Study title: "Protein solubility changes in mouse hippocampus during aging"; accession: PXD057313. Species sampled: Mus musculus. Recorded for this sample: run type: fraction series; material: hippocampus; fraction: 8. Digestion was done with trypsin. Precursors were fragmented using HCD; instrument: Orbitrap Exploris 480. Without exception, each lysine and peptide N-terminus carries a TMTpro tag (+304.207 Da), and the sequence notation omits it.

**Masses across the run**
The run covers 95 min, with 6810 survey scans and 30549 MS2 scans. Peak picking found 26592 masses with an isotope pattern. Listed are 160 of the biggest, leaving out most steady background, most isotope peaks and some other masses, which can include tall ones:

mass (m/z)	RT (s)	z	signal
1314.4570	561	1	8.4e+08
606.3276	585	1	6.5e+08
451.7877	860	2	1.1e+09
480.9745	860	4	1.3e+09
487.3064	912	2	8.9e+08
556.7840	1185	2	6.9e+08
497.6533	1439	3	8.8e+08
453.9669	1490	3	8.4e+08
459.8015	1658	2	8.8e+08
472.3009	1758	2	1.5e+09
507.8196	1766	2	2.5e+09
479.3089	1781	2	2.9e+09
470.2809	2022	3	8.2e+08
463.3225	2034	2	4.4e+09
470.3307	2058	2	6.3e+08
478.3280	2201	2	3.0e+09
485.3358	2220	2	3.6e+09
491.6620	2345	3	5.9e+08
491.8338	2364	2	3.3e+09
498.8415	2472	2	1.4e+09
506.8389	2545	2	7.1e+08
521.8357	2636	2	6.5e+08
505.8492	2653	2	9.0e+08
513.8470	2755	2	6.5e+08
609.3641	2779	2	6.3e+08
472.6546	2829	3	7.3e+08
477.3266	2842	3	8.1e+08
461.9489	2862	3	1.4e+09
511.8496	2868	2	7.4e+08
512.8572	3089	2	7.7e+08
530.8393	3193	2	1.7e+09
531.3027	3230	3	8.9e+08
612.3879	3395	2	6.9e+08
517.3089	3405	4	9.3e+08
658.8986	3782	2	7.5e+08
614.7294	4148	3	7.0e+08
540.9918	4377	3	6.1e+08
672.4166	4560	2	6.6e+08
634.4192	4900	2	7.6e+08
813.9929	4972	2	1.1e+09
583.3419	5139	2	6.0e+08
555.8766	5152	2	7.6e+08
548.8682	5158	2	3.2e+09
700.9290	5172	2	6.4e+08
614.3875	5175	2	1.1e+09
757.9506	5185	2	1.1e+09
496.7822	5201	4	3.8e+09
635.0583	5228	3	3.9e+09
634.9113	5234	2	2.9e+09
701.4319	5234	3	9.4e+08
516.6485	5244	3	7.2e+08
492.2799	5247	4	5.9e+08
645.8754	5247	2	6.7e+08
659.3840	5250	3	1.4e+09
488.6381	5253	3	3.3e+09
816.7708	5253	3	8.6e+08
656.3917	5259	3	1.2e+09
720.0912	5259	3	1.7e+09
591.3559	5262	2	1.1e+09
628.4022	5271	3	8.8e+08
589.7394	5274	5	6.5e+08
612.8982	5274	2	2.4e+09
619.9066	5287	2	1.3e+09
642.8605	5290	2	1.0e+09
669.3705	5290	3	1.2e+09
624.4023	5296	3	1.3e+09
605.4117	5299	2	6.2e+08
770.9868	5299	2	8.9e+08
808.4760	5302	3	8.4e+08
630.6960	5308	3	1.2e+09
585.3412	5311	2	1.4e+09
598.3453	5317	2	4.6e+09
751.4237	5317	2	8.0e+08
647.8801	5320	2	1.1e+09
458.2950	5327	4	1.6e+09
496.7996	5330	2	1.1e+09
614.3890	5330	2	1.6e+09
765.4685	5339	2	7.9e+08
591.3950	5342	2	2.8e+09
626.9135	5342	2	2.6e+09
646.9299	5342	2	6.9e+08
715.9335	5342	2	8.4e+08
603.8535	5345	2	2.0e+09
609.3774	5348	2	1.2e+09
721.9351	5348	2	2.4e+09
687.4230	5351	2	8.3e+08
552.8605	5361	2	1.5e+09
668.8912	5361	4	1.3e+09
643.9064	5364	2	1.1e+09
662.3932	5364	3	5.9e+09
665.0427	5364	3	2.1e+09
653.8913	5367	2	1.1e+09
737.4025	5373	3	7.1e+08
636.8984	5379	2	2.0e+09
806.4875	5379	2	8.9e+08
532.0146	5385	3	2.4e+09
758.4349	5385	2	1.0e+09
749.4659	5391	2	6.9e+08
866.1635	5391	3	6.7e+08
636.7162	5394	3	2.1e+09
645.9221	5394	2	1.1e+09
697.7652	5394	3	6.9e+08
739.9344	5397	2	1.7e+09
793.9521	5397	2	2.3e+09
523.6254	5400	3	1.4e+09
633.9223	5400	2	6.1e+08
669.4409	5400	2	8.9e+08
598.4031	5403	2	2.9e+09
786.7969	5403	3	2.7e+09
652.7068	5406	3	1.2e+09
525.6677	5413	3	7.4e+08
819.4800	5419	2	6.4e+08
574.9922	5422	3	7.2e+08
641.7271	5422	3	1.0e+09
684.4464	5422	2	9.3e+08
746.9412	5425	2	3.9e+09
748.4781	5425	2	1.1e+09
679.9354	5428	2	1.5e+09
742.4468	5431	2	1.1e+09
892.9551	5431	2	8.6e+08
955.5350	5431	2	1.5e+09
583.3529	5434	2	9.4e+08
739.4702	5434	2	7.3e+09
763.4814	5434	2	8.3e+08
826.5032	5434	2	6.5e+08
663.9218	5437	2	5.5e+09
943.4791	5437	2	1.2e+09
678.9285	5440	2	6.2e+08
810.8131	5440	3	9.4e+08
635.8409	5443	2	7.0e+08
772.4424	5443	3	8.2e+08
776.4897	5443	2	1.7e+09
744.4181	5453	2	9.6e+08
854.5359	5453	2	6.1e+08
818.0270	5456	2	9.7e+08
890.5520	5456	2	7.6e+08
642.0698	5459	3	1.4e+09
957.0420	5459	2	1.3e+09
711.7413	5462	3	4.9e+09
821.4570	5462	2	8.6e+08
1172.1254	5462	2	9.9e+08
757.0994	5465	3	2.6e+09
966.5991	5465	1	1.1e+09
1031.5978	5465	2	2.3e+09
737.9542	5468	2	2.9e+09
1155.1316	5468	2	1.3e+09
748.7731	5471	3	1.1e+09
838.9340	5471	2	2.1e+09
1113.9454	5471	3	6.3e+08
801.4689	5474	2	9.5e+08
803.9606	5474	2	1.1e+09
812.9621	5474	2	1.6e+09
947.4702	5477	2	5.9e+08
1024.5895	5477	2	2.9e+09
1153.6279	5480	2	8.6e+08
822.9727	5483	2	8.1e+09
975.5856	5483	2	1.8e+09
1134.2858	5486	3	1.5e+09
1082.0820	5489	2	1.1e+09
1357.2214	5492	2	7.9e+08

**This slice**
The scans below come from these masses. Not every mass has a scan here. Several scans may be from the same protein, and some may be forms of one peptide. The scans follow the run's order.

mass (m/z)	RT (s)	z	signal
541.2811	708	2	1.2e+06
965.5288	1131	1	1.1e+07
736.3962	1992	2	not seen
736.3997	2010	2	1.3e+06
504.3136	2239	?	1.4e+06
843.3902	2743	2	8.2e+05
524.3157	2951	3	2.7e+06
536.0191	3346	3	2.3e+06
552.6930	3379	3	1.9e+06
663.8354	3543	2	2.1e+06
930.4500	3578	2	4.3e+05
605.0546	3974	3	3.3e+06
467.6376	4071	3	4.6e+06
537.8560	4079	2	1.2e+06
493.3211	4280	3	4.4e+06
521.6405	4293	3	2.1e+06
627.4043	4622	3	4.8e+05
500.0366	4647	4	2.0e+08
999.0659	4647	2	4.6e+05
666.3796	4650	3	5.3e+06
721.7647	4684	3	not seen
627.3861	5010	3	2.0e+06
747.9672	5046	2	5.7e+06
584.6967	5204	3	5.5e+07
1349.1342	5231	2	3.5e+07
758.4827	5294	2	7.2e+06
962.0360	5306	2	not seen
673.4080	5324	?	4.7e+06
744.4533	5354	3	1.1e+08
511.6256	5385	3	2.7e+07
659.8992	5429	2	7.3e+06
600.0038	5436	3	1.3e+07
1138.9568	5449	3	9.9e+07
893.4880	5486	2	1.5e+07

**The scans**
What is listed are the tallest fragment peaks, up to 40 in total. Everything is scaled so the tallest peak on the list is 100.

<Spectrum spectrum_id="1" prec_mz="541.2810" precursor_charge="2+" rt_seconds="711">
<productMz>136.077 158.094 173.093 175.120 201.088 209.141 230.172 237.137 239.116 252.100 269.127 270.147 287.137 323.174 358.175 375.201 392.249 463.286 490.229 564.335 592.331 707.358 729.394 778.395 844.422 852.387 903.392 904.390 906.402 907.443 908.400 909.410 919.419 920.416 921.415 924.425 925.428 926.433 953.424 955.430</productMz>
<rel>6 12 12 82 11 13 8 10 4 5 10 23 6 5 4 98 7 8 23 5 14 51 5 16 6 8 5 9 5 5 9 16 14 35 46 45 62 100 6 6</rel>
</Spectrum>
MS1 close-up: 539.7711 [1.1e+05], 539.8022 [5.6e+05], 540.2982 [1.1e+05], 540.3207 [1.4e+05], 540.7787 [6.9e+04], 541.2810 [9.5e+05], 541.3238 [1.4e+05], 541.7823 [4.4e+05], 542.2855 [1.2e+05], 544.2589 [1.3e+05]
Best match: SAEDAER - secure
Peak identities: y1 = 175.120, y3 = 375.201, y4 = 490.229, b1 = 392.249, b2 = 463.286, b3 = 592.331, b4 = 707.358, b5 = 778.395, b6 = 907.443, y1-NH3 = 158.094, y2-NH3 = 287.137, y3-NH3 = 358.175, a3 = 564.335, internal AE-CO = 173.093, internal AE = 201.088

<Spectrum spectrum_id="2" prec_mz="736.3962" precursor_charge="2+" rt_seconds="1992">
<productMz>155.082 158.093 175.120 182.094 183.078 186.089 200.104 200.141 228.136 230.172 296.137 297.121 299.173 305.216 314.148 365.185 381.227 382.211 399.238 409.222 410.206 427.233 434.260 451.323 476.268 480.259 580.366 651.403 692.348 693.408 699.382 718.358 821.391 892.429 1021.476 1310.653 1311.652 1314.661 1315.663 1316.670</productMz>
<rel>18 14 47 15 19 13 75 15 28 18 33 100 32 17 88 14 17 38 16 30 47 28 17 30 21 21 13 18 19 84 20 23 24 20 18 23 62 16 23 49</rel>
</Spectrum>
Best match: EEEEAEK - secure
Peak identities: y1 = 451.323, y2 = 580.366, y3 = 651.403, b1 = 434.260, b3 = 692.348, b4 = 821.391, b5 = 892.429, b6 = 1021.476, y4-NH3^2 = 382.211, intact tag = 305.216

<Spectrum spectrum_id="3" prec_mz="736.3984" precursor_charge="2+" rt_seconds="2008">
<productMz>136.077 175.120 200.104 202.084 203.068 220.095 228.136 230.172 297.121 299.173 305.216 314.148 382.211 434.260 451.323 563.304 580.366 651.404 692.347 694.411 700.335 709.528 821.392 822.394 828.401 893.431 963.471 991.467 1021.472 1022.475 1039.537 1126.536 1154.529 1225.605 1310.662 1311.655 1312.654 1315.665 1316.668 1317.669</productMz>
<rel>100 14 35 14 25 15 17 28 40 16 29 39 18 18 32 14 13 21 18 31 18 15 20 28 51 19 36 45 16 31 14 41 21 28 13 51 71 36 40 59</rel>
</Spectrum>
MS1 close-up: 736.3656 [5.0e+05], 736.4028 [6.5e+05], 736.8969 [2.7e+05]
The same precursor as scan 2 and at about the same time. Shared peaks include that scan's b1, b3, b4, b6, y1, y2 and y3.
Best match: EEEEAEK - probable
Peak identities: y1 = 451.323, y2 = 580.366, y3 = 651.404, b1 = 434.260, b2 = 563.304, b3 = 692.347, b4 = 821.392, b6 = 1021.472, y4-NH3^2 = 382.211, intact tag = 305.216

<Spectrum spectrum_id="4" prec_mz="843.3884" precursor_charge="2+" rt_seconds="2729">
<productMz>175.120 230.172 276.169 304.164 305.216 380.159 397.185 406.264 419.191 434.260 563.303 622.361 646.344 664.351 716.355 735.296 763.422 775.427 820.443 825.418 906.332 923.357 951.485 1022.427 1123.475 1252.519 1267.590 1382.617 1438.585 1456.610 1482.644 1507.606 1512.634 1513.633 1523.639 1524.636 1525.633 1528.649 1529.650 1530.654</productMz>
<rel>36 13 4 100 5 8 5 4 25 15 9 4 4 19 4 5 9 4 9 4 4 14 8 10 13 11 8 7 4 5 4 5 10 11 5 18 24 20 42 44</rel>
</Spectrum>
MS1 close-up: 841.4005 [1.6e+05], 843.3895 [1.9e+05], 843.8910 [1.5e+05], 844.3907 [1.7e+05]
Best match: EETVGMGGSDDER - secure
Peak identities: y1 = 175.120, y2 = 304.164, y3 = 419.191, y7 = 735.296, y9 = 923.357, y10 = 1022.427, y11 = 1123.475, y12 = 1252.519, b1 = 434.260, b2 = 563.303, b3 = 664.351, b4 = 763.422, b5 = 820.443, b6 = 951.485, b10 = 1267.590, b11 = 1382.617, y9-NH3 = 906.332, b3-H2O = 646.344, a1 = 406.264, intact tag = 305.216

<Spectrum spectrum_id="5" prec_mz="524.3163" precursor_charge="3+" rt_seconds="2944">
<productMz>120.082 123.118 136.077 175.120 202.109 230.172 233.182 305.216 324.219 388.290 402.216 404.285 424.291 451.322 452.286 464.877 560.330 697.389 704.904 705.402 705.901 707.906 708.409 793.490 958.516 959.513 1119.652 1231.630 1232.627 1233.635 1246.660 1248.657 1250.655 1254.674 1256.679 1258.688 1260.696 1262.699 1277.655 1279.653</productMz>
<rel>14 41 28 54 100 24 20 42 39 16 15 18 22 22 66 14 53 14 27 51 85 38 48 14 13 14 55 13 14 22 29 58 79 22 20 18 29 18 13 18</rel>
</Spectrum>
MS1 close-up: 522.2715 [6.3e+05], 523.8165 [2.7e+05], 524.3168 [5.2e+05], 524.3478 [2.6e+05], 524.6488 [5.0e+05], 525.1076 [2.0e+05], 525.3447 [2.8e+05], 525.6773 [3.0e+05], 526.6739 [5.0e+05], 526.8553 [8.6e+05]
Best match: FPTQGEKR - uncertain
Peak identities: y1 = 175.120, y4 = 793.490, y7 = 1119.652, y7^2 = 560.330, b1 = 452.286, a1 = 424.291, Imm-F = 120.082, intact tag = 305.216

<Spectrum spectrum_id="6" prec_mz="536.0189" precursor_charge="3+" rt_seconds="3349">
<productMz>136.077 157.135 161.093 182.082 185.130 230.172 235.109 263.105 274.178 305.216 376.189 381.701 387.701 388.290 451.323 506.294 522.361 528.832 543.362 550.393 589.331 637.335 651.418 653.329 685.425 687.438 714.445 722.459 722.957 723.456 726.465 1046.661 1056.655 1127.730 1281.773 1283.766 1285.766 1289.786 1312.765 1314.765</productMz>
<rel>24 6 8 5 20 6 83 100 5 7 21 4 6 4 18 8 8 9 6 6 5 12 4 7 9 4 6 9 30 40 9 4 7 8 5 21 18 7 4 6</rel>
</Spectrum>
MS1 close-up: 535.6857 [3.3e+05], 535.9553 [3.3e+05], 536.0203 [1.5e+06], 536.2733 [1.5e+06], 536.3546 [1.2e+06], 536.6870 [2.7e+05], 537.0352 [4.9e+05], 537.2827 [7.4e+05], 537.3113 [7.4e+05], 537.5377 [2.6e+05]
Best match: VRPVATQVK - probable
Peak identities: y1 = 451.323, y2 = 550.393, y7 = 1046.661, b7 = 1056.655, b7^2 = 528.832, b2-NH3 = 543.362, intact tag = 305.216

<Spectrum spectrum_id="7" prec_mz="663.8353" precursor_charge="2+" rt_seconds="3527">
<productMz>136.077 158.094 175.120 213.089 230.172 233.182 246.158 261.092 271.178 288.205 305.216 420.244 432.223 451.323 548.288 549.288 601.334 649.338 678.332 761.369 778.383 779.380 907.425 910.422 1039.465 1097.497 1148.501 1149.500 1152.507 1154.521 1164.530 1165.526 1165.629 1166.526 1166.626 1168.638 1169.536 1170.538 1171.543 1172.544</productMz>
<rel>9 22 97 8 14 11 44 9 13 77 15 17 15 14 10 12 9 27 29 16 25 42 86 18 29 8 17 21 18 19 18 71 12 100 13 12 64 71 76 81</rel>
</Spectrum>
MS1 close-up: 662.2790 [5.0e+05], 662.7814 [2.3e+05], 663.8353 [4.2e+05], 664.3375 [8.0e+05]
Best match: DEETMELR - secure
Peak identities: y1 = 175.120, y2 = 288.205, y4 = 548.288, y5 = 649.338, y6 = 778.383, y7 = 907.425, b1 = 420.244, b2 = 549.288, b3 = 678.332, b4 = 779.380, b5 = 910.422, b6 = 1039.465, y1-NH3 = 158.094, y2-NH3 = 271.178, b4-H2O = 761.369, internal ME = 261.092, intact tag = 305.216

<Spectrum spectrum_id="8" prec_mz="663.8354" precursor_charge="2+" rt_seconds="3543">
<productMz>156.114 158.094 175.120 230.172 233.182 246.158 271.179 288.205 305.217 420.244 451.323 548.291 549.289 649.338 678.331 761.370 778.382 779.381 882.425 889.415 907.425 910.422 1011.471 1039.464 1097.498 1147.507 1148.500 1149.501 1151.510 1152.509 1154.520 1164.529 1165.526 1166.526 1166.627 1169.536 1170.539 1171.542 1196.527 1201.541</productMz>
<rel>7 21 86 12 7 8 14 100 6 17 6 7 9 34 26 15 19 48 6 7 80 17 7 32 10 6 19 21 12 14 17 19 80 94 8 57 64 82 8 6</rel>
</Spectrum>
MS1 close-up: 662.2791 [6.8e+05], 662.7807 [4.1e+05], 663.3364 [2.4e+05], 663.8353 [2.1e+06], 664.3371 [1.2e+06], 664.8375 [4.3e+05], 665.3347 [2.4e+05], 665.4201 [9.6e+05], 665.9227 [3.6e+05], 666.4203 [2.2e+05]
The same precursor as scan 7 and at about the same time. Recurring here: scan 7's b5, b6, y1, y2, y4, y5, y6 and y7.
Best match: DEETMELR - secure
Peak identities: y1 = 175.120, y2 = 288.205, y4 = 548.291, y5 = 649.338, y6 = 778.382, y7 = 907.425, b1 = 420.244, b2 = 549.289, b3 = 678.331, b4 = 779.381, b5 = 910.422, b6 = 1039.464, y1-NH3 = 158.094, y2-NH3 = 271.179, y7-H2O = 889.415, b4-H2O = 761.370, a5 = 882.425, a6 = 1011.471, intact tag = 305.217

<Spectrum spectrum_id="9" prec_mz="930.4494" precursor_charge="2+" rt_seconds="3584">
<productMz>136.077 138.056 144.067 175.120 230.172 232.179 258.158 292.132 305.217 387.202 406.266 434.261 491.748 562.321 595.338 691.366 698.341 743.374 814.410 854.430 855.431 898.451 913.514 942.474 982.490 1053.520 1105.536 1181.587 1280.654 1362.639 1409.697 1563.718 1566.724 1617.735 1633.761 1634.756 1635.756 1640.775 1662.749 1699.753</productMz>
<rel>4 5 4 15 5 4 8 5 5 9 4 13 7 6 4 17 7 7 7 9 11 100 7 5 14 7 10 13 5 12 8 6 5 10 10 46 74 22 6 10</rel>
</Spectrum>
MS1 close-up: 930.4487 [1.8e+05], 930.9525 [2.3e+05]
Best match: EQEYQAQVEEM[Oxidation]R - secure
Peak identities: y1 = 175.120, b1 = 434.261, b2 = 562.321, b3 = 691.366, b4 = 854.430, b5 = 982.490, b6 = 1053.520, b7 = 1181.587, b8 = 1280.654, b9 = 1409.697, y2-CH4SO = 258.158, y3-CH4SO = 387.202, y6-CH4SO = 743.374, y7-CH4SO = 814.410, y8-CH4SO = 942.474, y9-CH4SO = 1105.536, y11-CH4SO = 1362.639, a1 = 406.266, prec-CH4SO^2 = 898.451, Imm-Y = 136.077, intact tag = 305.217

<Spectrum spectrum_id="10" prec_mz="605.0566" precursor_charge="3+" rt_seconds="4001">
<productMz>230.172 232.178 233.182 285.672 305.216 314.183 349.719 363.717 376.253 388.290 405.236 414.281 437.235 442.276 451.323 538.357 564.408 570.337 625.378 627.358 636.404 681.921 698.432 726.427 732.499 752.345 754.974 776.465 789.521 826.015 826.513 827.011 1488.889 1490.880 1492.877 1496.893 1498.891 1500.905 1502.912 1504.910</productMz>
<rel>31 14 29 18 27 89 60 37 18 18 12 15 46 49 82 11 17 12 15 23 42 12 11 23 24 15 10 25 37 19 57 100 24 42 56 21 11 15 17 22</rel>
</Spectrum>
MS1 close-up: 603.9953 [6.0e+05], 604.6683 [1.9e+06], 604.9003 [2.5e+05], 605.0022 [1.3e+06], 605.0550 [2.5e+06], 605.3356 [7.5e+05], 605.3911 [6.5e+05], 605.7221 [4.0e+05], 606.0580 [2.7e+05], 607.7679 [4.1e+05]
Best match: ASEKGPALK - secure
Peak identities: y1 = 451.323, y2 = 564.408, y4 = 732.499, y5 = 789.521, b1 = 376.253, b7^2 = 625.378, b8^2 = 681.921, intact tag = 305.216

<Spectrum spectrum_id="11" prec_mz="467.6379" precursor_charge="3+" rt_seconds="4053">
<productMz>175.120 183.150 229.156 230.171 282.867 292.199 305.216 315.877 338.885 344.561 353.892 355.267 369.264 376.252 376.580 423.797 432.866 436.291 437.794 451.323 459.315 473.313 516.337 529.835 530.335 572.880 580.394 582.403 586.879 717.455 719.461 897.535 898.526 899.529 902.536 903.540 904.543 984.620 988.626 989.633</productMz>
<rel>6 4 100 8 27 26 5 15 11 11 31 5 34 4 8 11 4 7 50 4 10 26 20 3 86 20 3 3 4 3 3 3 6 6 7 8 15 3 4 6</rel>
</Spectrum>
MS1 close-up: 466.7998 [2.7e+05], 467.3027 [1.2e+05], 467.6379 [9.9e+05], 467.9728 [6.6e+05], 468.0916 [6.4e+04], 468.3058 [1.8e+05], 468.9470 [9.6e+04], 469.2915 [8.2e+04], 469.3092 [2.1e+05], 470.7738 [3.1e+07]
Best match: KHANIPL - probable
Peak identities: y2 = 229.156, b1^2 = 369.264, b2^2 = 437.794, b3^2 = 473.313, b4^2 = 530.335, b5^2 = 586.879, intact tag = 305.216

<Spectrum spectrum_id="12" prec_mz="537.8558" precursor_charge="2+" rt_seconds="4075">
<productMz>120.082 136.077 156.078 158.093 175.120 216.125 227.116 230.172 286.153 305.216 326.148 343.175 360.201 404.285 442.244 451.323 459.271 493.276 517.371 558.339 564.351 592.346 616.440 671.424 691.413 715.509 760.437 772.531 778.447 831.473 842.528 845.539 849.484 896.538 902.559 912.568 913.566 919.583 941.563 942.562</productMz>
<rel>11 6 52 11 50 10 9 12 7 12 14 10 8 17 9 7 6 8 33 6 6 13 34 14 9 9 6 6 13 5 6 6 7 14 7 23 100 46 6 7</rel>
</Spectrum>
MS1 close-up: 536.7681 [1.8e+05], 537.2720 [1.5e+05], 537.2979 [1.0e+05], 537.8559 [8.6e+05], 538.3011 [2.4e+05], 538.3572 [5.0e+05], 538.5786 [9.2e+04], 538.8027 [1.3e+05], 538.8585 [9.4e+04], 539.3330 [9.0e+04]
Best match: VLVVGQR - secure
Peak identities: y1 = 175.120, y3 = 360.201, y4 = 459.271, y5 = 558.339, y6 = 671.424, b1 = 404.285, b2 = 517.371, b3 = 616.440, b4 = 715.509, b5 = 772.531, y1-NH3 = 158.093, y2-NH3 = 286.153, y3-NH3 = 343.175, y4-NH3 = 442.244, intact tag = 305.216

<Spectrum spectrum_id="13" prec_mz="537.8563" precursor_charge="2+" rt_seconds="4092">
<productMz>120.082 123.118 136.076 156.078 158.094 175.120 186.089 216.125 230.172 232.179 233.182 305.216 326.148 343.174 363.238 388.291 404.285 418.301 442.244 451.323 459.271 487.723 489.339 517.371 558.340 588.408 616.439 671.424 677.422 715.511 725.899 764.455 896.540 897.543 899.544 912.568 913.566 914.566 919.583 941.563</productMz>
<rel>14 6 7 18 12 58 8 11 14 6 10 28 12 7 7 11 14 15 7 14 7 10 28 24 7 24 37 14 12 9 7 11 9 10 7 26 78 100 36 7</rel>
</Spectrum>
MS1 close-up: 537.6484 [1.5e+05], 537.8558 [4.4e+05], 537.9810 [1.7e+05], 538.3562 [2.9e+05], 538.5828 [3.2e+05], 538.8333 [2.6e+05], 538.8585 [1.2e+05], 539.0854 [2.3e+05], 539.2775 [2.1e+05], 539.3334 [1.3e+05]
The same precursor as scan 12 and at about the same time. Shared peaks include scan 12's b1, b2, b3, b4, y1, y4, y5 and y6.
Best match: VLVVGQR - secure
Peak identities: y1 = 175.120, y4 = 459.271, y5 = 558.340, y6 = 671.424, b1 = 404.285, b2 = 517.371, b3 = 616.439, b4 = 715.511, y1-NH3 = 158.094, y3-NH3 = 343.174, y4-NH3 = 442.244, intact tag = 305.216

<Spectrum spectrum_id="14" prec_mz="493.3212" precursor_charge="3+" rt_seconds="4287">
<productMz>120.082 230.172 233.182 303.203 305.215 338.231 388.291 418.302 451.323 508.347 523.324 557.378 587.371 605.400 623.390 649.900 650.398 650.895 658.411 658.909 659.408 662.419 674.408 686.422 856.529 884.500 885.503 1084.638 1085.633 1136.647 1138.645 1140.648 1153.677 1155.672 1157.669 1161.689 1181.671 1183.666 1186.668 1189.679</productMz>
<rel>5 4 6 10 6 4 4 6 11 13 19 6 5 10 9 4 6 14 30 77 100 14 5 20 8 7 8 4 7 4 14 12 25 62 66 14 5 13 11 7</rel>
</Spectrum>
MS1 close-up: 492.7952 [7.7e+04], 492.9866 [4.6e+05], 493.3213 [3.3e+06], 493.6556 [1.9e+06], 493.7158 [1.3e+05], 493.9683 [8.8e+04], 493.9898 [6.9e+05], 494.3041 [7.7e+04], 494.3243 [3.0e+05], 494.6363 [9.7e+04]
Best match: LRELGPGK - secure
Peak identities: y1 = 451.323, y2 = 508.347, y3 = 605.400, y3^2 = 303.203, y4 = 662.419, b1 = 418.302, b2-NH3 = 557.378, b3-NH3 = 686.422, b5-NH3 = 856.529, intact tag = 305.215

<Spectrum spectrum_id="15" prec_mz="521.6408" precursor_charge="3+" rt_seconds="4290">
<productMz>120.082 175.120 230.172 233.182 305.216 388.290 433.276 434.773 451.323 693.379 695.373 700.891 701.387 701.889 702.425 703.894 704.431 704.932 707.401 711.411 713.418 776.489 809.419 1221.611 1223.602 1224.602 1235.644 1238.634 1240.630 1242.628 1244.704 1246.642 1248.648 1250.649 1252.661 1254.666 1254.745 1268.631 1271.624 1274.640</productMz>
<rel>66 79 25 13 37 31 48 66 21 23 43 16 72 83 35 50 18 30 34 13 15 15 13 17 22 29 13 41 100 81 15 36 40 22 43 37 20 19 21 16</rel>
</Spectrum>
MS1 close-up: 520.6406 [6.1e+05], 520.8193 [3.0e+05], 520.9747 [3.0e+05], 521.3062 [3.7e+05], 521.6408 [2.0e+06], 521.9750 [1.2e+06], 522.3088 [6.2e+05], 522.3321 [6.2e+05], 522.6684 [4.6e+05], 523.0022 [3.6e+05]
Best match: QFDNFKR - probable
Peak identities: y1 = 175.120, y4^2 = 434.773, b1 = 433.276, b3 = 695.373, b4 = 809.419, Imm-F = 120.082, intact tag = 305.216

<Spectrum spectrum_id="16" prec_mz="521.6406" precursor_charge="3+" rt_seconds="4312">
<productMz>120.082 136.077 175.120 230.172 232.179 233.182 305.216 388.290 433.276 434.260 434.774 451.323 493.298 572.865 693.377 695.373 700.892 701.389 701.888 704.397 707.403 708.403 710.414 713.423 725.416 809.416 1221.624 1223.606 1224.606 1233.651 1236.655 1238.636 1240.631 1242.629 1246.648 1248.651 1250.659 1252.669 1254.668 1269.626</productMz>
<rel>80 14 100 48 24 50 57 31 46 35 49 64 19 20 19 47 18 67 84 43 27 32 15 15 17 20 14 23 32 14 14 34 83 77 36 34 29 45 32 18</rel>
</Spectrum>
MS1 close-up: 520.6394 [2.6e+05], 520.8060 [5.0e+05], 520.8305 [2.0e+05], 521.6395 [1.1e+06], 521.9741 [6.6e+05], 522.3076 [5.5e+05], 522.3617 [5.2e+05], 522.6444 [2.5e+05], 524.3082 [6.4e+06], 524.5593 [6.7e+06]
Same precursor as scan 15 and at about the same time. Shared peaks include that scan's b1, b3, b4, y1 and y4^2.
Best match: QFDNFKR - probable
Peak identities: y1 = 175.120, y4^2 = 434.774, b1 = 433.276, b3 = 695.373, b4 = 809.416, Imm-F = 120.082, intact tag = 305.216

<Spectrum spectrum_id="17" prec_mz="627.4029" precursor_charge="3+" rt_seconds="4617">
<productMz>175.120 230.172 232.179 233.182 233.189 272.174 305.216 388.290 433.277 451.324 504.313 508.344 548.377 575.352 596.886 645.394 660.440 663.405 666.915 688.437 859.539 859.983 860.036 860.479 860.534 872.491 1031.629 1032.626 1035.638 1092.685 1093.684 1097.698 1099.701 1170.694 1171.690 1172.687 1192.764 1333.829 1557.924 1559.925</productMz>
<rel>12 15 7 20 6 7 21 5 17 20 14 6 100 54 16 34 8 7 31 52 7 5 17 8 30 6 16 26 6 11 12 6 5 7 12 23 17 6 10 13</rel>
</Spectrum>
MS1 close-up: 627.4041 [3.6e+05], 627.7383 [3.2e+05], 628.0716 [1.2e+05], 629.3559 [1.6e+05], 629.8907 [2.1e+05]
Best match: QAAIPKDPK - secure
Peak identities: y1 = 451.324, y2 = 548.377, y3 = 663.405, y5 = 1192.764, y5^2 = 596.886, b1 = 433.277, b2 = 504.313, b3 = 575.352, b4 = 688.437, b7^2 = 666.915, y3-H2O = 645.394, a4 = 660.440, intact tag = 305.216

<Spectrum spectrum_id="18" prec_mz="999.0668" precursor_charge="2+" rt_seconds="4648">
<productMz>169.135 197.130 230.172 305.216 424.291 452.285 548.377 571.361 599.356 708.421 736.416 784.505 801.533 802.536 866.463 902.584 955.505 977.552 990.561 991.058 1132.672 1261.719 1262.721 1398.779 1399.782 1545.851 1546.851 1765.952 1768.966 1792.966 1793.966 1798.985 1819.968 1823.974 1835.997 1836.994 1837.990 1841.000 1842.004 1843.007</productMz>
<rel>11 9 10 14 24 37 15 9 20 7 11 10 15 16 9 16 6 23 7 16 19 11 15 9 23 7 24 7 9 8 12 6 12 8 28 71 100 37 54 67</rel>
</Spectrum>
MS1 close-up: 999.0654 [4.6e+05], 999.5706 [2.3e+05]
Best match: FFHETETPRPK - secure
Peak identities: y2 = 548.377, y4 = 801.533, y5 = 902.584, y7 = 1132.672, y8 = 1261.719, y9 = 1398.779, y10 = 1545.851, b1 = 452.285, b2 = 599.356, b3 = 736.416, y4-NH3 = 784.505, a1 = 424.291, a2 = 571.361, a3 = 708.421, prec-NH3^2 = 990.561, intact tag = 305.216, y4 M+1 = 802.536, prec-NH3^2 M+1 = 991.058, y8 M+1 = 1262.721

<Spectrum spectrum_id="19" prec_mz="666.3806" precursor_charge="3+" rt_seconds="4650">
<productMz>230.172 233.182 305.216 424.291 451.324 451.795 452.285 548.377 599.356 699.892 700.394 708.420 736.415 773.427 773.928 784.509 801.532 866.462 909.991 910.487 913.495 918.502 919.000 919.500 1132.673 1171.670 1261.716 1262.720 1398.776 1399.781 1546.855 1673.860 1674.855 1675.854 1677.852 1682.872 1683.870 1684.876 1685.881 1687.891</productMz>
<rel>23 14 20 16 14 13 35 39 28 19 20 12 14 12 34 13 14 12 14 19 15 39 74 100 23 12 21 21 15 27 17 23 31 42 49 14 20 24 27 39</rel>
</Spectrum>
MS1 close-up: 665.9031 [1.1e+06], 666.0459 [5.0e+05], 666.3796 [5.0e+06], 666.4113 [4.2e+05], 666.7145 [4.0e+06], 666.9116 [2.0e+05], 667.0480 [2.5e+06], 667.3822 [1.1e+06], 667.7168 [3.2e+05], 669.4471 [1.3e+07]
Same neutral mass as scan 18, at another charge and at about the same time. The peaks in common include that scan's b1, b2, b3, y2, y4, y7, y8 and y9.
Best match: FFHETETPRPK - secure
Peak identities: y1 = 451.324, y2 = 548.377, y4 = 801.532, y5^2 = 451.795, y7 = 1132.673, y8 = 1261.716, y9 = 1398.776, y9^2 = 699.892, y10^2 = 773.427, b1 = 452.285, b2 = 599.356, b3 = 736.415, y4-NH3 = 784.509, a1 = 424.291, a3 = 708.420, intact tag = 305.216, y9^2 M+1 = 700.394, y8 M+1 = 1262.720

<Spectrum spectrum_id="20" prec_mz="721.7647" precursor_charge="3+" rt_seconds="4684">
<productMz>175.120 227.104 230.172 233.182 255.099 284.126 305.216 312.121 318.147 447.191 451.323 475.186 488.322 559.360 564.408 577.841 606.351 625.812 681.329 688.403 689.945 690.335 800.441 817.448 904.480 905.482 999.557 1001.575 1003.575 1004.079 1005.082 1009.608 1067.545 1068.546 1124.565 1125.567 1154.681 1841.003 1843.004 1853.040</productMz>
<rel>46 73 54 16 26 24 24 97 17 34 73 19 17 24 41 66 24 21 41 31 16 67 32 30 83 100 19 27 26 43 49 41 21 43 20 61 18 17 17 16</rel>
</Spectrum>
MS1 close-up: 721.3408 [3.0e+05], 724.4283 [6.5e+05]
Best match: SKSQDGPYQIK - probable
Peak identities: y1 = 451.323, y2 = 564.408, y6 = 1009.608, b5 = 1154.681, b5^2 = 577.841, b6^2 = 606.351, b9^2 = 800.441, intact tag = 305.216

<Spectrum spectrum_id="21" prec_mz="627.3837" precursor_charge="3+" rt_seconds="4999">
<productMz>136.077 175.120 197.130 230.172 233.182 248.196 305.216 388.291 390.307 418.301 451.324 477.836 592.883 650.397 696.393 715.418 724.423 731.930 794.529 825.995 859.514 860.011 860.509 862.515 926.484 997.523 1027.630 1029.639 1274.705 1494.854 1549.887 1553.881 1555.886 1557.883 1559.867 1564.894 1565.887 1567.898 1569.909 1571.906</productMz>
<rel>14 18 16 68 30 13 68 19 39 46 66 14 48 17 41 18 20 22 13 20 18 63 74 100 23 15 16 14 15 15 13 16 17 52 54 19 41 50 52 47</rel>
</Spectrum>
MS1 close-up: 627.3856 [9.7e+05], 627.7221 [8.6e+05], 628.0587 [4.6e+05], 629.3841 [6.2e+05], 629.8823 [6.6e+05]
Best match: LYDTEAKK - secure
Peak identities: y1 = 451.324, y3^2 = 477.836, y5^2 = 592.883, y6^2 = 650.397, y7^2 = 731.930, b1 = 418.301, b3 = 696.393, b5 = 926.484, b6 = 997.523, b7^2 = 715.418, a1 = 390.307, Imm-Y = 136.077, intact tag = 305.216

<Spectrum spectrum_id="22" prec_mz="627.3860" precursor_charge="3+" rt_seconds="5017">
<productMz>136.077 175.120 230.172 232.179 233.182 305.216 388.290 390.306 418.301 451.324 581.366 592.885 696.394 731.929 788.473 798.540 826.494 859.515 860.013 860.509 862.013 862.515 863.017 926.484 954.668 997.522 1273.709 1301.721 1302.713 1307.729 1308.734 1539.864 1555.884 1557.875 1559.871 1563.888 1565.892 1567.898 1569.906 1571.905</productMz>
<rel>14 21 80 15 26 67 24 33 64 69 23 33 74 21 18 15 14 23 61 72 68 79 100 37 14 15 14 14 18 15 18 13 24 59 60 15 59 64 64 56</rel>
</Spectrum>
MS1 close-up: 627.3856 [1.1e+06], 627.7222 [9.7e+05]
Same precursor as scan 21 and at about the same time. Shared peaks include scan 21's b1, b3, b5, b6, y1, y5^2 and y7^2.
Best match: LYDTEAKK - secure
Peak identities: y1 = 451.324, y3 = 954.668, y5^2 = 592.885, y7^2 = 731.929, b1 = 418.301, b2 = 581.366, b3 = 696.394, b5 = 926.484, b6 = 997.522, a1 = 390.306, Imm-Y = 136.077, intact tag = 305.216

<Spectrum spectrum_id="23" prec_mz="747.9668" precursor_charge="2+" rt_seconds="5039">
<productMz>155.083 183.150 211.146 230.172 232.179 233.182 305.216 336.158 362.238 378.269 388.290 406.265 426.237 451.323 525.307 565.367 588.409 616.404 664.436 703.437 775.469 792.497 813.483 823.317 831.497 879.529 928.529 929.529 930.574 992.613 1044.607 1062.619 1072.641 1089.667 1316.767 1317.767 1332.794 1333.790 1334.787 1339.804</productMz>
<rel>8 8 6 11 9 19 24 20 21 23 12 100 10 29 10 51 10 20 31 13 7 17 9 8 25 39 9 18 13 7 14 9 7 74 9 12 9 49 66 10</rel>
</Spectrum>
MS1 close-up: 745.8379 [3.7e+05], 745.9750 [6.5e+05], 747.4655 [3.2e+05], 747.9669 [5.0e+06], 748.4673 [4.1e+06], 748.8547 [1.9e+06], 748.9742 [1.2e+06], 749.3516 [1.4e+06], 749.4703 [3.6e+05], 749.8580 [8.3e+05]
Best match: TPLSQVNK - secure
Peak identities: y1 = 451.323, y2 = 565.367, y3 = 664.436, y4 = 792.497, y5 = 879.529, y6 = 992.613, y7 = 1089.667, b1 = 406.265, b3 = 616.404, b4 = 703.437, b5 = 831.497, b7 = 1044.607, y4-NH3 = 775.469, y7-NH3 = 1072.641, b5-H2O = 813.483, a1 = 378.269, a3 = 588.409, internal PL-CO = 183.150, internal PL = 211.146, internal PLSQ = 426.237, internal PLSQV = 525.307, intact tag = 305.216

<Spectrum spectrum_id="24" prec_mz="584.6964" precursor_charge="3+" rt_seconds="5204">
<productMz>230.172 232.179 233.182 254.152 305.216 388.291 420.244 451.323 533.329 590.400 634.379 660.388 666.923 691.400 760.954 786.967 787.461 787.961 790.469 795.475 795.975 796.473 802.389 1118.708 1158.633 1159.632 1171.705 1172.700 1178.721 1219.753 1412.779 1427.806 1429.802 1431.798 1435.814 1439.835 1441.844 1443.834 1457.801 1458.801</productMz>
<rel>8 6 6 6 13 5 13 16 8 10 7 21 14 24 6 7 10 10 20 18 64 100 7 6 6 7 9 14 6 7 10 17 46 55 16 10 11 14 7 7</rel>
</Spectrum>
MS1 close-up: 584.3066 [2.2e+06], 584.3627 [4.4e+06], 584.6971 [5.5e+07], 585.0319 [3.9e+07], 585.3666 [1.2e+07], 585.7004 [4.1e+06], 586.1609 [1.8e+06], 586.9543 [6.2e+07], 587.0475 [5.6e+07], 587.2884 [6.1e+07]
Best match: DLTGVQNLRK - secure
Peak identities: y1 = 451.323, y7 = 1118.708, y8 = 1219.753, y9^2 = 666.923, b1 = 420.244, b2 = 533.329, b3 = 634.379, b4 = 691.400, b5 = 790.469, y2-NH3 = 590.400, intact tag = 305.216

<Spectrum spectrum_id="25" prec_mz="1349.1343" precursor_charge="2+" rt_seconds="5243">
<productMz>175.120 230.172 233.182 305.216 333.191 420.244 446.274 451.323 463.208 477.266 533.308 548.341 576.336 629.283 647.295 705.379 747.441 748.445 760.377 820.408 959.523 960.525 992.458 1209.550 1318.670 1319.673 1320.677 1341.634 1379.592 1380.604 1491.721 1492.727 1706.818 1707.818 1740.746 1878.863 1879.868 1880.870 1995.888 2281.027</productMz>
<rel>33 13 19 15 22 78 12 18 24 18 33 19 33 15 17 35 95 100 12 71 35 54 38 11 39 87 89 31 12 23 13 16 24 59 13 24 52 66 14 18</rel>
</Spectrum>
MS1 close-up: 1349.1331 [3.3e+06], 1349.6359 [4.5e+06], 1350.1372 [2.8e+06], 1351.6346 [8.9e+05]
Best match: DGVEDGDSQGDGSSQPDTISIASR - secure
Peak identities: y1 = 175.120, y3 = 333.191, y4 = 446.274, y5 = 533.308, y7 = 747.441, y9 = 959.523, y13 = 1318.670, b1 = 420.244, b2 = 477.266, b3 = 576.336, b4 = 705.379, b5 = 820.408, b7 = 992.458, b11 = 1379.592, a3 = 548.341, intact tag = 305.216

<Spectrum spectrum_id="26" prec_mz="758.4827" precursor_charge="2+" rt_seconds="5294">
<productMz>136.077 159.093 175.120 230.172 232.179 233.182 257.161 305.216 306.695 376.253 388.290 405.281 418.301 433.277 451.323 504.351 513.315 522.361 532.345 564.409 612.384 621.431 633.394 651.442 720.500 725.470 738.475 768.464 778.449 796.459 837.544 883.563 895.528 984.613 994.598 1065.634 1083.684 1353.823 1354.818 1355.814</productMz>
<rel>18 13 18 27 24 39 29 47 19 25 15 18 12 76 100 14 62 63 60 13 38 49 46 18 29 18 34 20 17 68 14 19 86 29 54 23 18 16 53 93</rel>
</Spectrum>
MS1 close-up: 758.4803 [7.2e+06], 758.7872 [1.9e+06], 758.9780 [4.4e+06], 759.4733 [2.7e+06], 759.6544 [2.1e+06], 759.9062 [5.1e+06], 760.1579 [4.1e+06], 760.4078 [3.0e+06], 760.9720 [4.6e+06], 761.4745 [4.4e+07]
Best match: QVTYVVAK - secure
Peak identities: y1 = 451.323, y2 = 522.361, y3 = 621.431, y4 = 720.500, y5 = 883.563, y6 = 984.613, y7 = 1083.684, b1 = 433.277, b2 = 532.345, b3 = 633.394, b4 = 796.459, b5 = 895.528, b6 = 994.598, b7 = 1065.634, b4-H2O = 778.449, a1 = 405.281, a2 = 504.351, a4 = 768.464, Imm-Y = 136.077, intact tag = 305.216

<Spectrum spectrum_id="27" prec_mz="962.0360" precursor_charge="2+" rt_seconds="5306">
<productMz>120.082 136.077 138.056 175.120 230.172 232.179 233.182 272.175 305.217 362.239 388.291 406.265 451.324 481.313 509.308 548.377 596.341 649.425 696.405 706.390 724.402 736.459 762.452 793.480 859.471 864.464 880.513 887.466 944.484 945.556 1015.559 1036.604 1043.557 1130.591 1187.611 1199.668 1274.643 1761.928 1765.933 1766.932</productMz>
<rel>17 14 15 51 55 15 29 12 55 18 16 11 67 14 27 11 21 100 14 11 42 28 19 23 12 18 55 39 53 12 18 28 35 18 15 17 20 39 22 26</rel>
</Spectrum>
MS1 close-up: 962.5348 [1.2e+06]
Best match: GFSQYGVSGSPTK - secure
Peak identities: y1 = 451.324, y3 = 649.425, y4 = 736.459, y5 = 793.480, y6 = 880.513, y8 = 1036.604, y9 = 1199.668, b1 = 362.239, b2 = 509.308, b3 = 596.341, b4 = 724.402, b5 = 887.466, b6 = 944.484, b7 = 1043.557, b8 = 1130.591, b9 = 1187.611, b10 = 1274.643, b4-H2O = 706.390, a2 = 481.313, a4 = 696.405, a5 = 859.471, a7 = 1015.559, Imm-F = 120.082, Imm-Y = 136.077, intact tag = 305.217

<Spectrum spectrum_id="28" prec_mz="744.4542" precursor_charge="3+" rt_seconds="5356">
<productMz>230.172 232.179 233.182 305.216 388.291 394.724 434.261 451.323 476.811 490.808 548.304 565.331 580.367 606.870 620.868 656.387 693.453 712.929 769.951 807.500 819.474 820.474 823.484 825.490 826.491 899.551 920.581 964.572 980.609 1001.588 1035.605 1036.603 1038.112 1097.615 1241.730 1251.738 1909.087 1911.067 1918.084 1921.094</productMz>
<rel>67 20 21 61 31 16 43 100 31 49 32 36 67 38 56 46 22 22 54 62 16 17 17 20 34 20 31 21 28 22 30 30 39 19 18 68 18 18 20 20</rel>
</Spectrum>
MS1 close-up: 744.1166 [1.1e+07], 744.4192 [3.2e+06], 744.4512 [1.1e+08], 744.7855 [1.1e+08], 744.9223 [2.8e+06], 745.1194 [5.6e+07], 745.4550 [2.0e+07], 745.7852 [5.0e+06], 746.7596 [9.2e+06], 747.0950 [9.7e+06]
Best match: ENKPYALNLEK - secure
Peak identities: y1 = 451.323, y2 = 580.367, y3 = 693.453, y4 = 807.500, y5 = 920.581, y8 = 1251.738, y10^2 = 899.551, b1 = 434.261, b2 = 548.304, b3 = 980.609, b3^2 = 490.808, b5^2 = 620.868, b6^2 = 656.387, b7^2 = 712.929, b8^2 = 769.951, b9^2 = 826.491, intact tag = 305.216

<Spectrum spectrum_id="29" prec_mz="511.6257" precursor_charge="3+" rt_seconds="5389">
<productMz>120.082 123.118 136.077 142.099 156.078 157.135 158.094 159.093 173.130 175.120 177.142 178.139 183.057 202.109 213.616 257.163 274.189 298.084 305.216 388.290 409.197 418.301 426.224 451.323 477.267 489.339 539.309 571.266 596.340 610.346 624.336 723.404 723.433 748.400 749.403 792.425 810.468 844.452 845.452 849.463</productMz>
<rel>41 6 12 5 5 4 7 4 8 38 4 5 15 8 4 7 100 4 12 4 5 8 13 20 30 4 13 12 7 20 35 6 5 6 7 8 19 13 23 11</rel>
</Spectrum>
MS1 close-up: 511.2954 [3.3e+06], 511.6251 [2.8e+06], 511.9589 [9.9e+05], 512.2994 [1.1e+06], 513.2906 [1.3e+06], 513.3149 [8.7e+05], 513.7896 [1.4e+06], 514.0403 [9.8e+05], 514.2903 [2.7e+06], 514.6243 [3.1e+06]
Best match: GDFVSLALHNR - secure
Peak identities: y1 = 175.120, y3 = 426.224, y3^2 = 213.616, y4 = 539.309, y5 = 610.346, y6 = 723.433, y7 = 810.468, b2 = 477.267, b3 = 624.336, b4 = 723.404, y1-NH3 = 158.094, y3-NH3 = 409.197, b5-H2O = 792.425, a3 = 596.340, Imm-F = 120.082, intact tag = 305.216

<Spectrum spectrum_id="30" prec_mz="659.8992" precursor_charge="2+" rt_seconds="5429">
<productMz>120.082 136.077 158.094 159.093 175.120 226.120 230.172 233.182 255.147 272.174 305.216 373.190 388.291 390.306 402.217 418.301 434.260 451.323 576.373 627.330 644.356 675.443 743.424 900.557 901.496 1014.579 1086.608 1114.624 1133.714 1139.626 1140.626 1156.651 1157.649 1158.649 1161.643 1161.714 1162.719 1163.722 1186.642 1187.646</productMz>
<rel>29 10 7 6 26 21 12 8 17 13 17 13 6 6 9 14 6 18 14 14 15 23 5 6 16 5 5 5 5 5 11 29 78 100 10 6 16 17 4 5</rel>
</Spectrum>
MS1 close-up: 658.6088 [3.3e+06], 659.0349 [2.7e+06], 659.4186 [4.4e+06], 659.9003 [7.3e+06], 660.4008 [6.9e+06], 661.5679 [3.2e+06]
Best match: LGTVPQFPR - secure
Peak identities: y1 = 175.120, y2 = 272.174, y5 = 644.356, y6 = 743.424, y8 = 901.496, b1 = 418.301, b3 = 576.373, b4 = 675.443, b6 = 900.557, y1-NH3 = 158.094, y2-NH3 = 255.147, y3-NH3 = 402.217, y5-NH3 = 627.330, a1 = 390.306, internal PQF = 373.190, Imm-F = 120.082, intact tag = 305.216

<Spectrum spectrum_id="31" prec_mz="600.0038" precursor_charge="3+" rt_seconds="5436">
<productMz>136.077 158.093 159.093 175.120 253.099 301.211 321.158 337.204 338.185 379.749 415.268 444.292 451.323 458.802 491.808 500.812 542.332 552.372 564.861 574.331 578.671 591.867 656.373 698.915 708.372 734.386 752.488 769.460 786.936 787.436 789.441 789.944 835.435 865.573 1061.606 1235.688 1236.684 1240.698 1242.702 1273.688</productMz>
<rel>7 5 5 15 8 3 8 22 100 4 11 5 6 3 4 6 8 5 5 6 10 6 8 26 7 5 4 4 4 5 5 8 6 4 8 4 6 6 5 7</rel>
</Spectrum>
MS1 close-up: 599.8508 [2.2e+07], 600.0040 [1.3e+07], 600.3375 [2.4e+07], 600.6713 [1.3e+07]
Best match: RPDLLTM[Oxidation]VVDYR - probable
Peak identities: y1 = 175.120, y2 = 338.185, b3^2 = 337.204, b6^2 = 500.812, b7^2 = 574.331, y1-NH3 = 158.093, y2-NH3 = 321.158, y6-CH4SO = 734.386, y7-CH4SO = 835.435, y9-CH4SO = 1061.606, y11-CH4SO = 1273.688, b3-NH3 = 656.373, b4-NH3 = 769.460, b6-H2O^2 = 491.808, prec-CH4SO^3 = 578.671, Imm-Y = 136.077

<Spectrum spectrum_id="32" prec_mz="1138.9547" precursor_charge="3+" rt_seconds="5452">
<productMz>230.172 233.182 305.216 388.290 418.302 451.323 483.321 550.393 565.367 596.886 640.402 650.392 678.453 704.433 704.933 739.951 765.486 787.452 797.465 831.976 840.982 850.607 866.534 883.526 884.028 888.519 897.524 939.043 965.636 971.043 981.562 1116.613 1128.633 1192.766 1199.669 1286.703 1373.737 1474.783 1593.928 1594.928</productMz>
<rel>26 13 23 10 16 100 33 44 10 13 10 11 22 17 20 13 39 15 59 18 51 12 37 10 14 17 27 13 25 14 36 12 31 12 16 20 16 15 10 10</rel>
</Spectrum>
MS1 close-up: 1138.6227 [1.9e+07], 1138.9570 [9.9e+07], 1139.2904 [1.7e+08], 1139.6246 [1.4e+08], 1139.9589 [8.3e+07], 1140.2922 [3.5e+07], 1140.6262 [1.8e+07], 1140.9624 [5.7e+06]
Best match: LKDLNSQADSLM[Oxidation]TSSAFDTSQVK - secure
Peak identities: y1 = 451.323, y2 = 550.393, y3 = 678.453, y4 = 765.486, y5 = 866.534, y6 = 981.562, y7 = 1128.633, y8 = 1199.669, y9 = 1286.703, y10 = 1373.737, y11 = 1474.783, b1 = 418.302, b2 = 850.607, b3 = 965.636, b3^2 = 483.321, b5 = 1192.766, b5^2 = 596.886, b6^2 = 640.402, b7^2 = 704.433, b8^2 = 739.951, b9 = 1593.928, b9^2 = 797.465, b10^2 = 840.982, b11^2 = 897.524, b12^2 = 971.043, b10-H2O^2 = 831.976, b11-H2O^2 = 888.519, intact tag = 305.216, b7^2 M+1 = 704.933, b9 M+1 = 1594.928

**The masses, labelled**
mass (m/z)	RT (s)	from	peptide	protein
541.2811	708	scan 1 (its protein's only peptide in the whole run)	SAEDAER	Syf2 (or a close relative) (rests on one peptide)
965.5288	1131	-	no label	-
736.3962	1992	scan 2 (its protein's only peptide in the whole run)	EEEEAEK	Slc4a8 (or a close relative) (rests on one peptide)
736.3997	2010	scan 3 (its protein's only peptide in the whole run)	EEEEAEK	Slc4a8 (or a close relative) (rests on one peptide)
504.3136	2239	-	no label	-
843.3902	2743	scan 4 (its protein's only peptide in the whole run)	EETVGMGGSDDER	Vcan (rests on one peptide)
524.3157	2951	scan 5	FPTQGEKR (uncertain)	Pi4ka, if the peptide is right
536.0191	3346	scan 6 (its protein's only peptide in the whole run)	VRPVATQVK	Tcof1 (rests on one peptide)
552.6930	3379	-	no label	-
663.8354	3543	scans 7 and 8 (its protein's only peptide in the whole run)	DEETMELR	Kif3c (rests on one peptide)
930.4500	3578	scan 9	EQEYQAQVEEM[Oxidation]R	Cit
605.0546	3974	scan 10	ASEKGPALK	Pi4ka
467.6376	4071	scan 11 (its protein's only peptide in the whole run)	KHANIPL	Pccb (rests on one peptide)
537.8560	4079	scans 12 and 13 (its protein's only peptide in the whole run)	VLVVGQR	Clip4 (rests on one peptide)
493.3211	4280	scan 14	LRELGPGK	Agrn
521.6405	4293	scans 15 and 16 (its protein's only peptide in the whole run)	QFDNFKR	Fibp (rests on one peptide)
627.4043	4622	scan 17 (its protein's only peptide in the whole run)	QAAIPKDPK	Plcb4 (rests on one peptide)
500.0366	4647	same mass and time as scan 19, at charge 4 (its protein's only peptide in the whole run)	FFHETETPRPK	Ndufa6 (rests on one peptide)
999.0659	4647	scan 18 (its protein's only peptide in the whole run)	FFHETETPRPK	Ndufa6 (rests on one peptide)
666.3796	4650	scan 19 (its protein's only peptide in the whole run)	FFHETETPRPK	Ndufa6 (rests on one peptide)
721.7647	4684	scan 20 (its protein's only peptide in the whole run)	SKSQDGPYQIK	Ptprs (rests on one peptide)
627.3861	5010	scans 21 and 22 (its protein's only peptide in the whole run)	LYDTEAKK	Wdr91 (rests on one peptide)
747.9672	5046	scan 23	TPLSQVNK	Cit
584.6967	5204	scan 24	DLTGVQNLRK	Sptan1
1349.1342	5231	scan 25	DGVEDGDSQGDGSSQPDTISIASR	Kalrn
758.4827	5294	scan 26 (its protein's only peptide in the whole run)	QVTYVVAK	Ftsj3 (rests on one peptide)
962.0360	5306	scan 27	GFSQYGVSGSPTK	Mios
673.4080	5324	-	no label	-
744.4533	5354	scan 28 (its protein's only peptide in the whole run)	ENKPYALNLEK	Scg2 (rests on one peptide)
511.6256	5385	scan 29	GDFVSLALHNR	Agrn
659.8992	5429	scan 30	LGTVPQFPR	Hspg2
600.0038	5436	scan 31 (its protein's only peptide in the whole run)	RPDLLTM[Oxidation]VVDYR	Pea15 (rests on one peptide)
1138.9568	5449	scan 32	LKDLNSQADSLM[Oxidation]TSSAFDTSQVK	Sptan1
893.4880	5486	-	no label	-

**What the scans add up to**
- Scans 9 and 23: 2 peptides of Citron Rho-interacting kinase (Cit, P49025). These scans cover residues 553-564 and 2041-2048 of its 2055 residues.
- Scans 14 and 29: 2 peptides of Agrin (Agrn, A2ASQ1). These scans cover residues 1075-1082 and 1570-1580 of its 1950 residues.
- Scans 24 and 32: 2 peptides of Spectrin alpha chain, non-erythrocytic 1 (Sptan1, P16546). These scans cover residues 1714-1736 and 1795-1804 of its 2472 residues.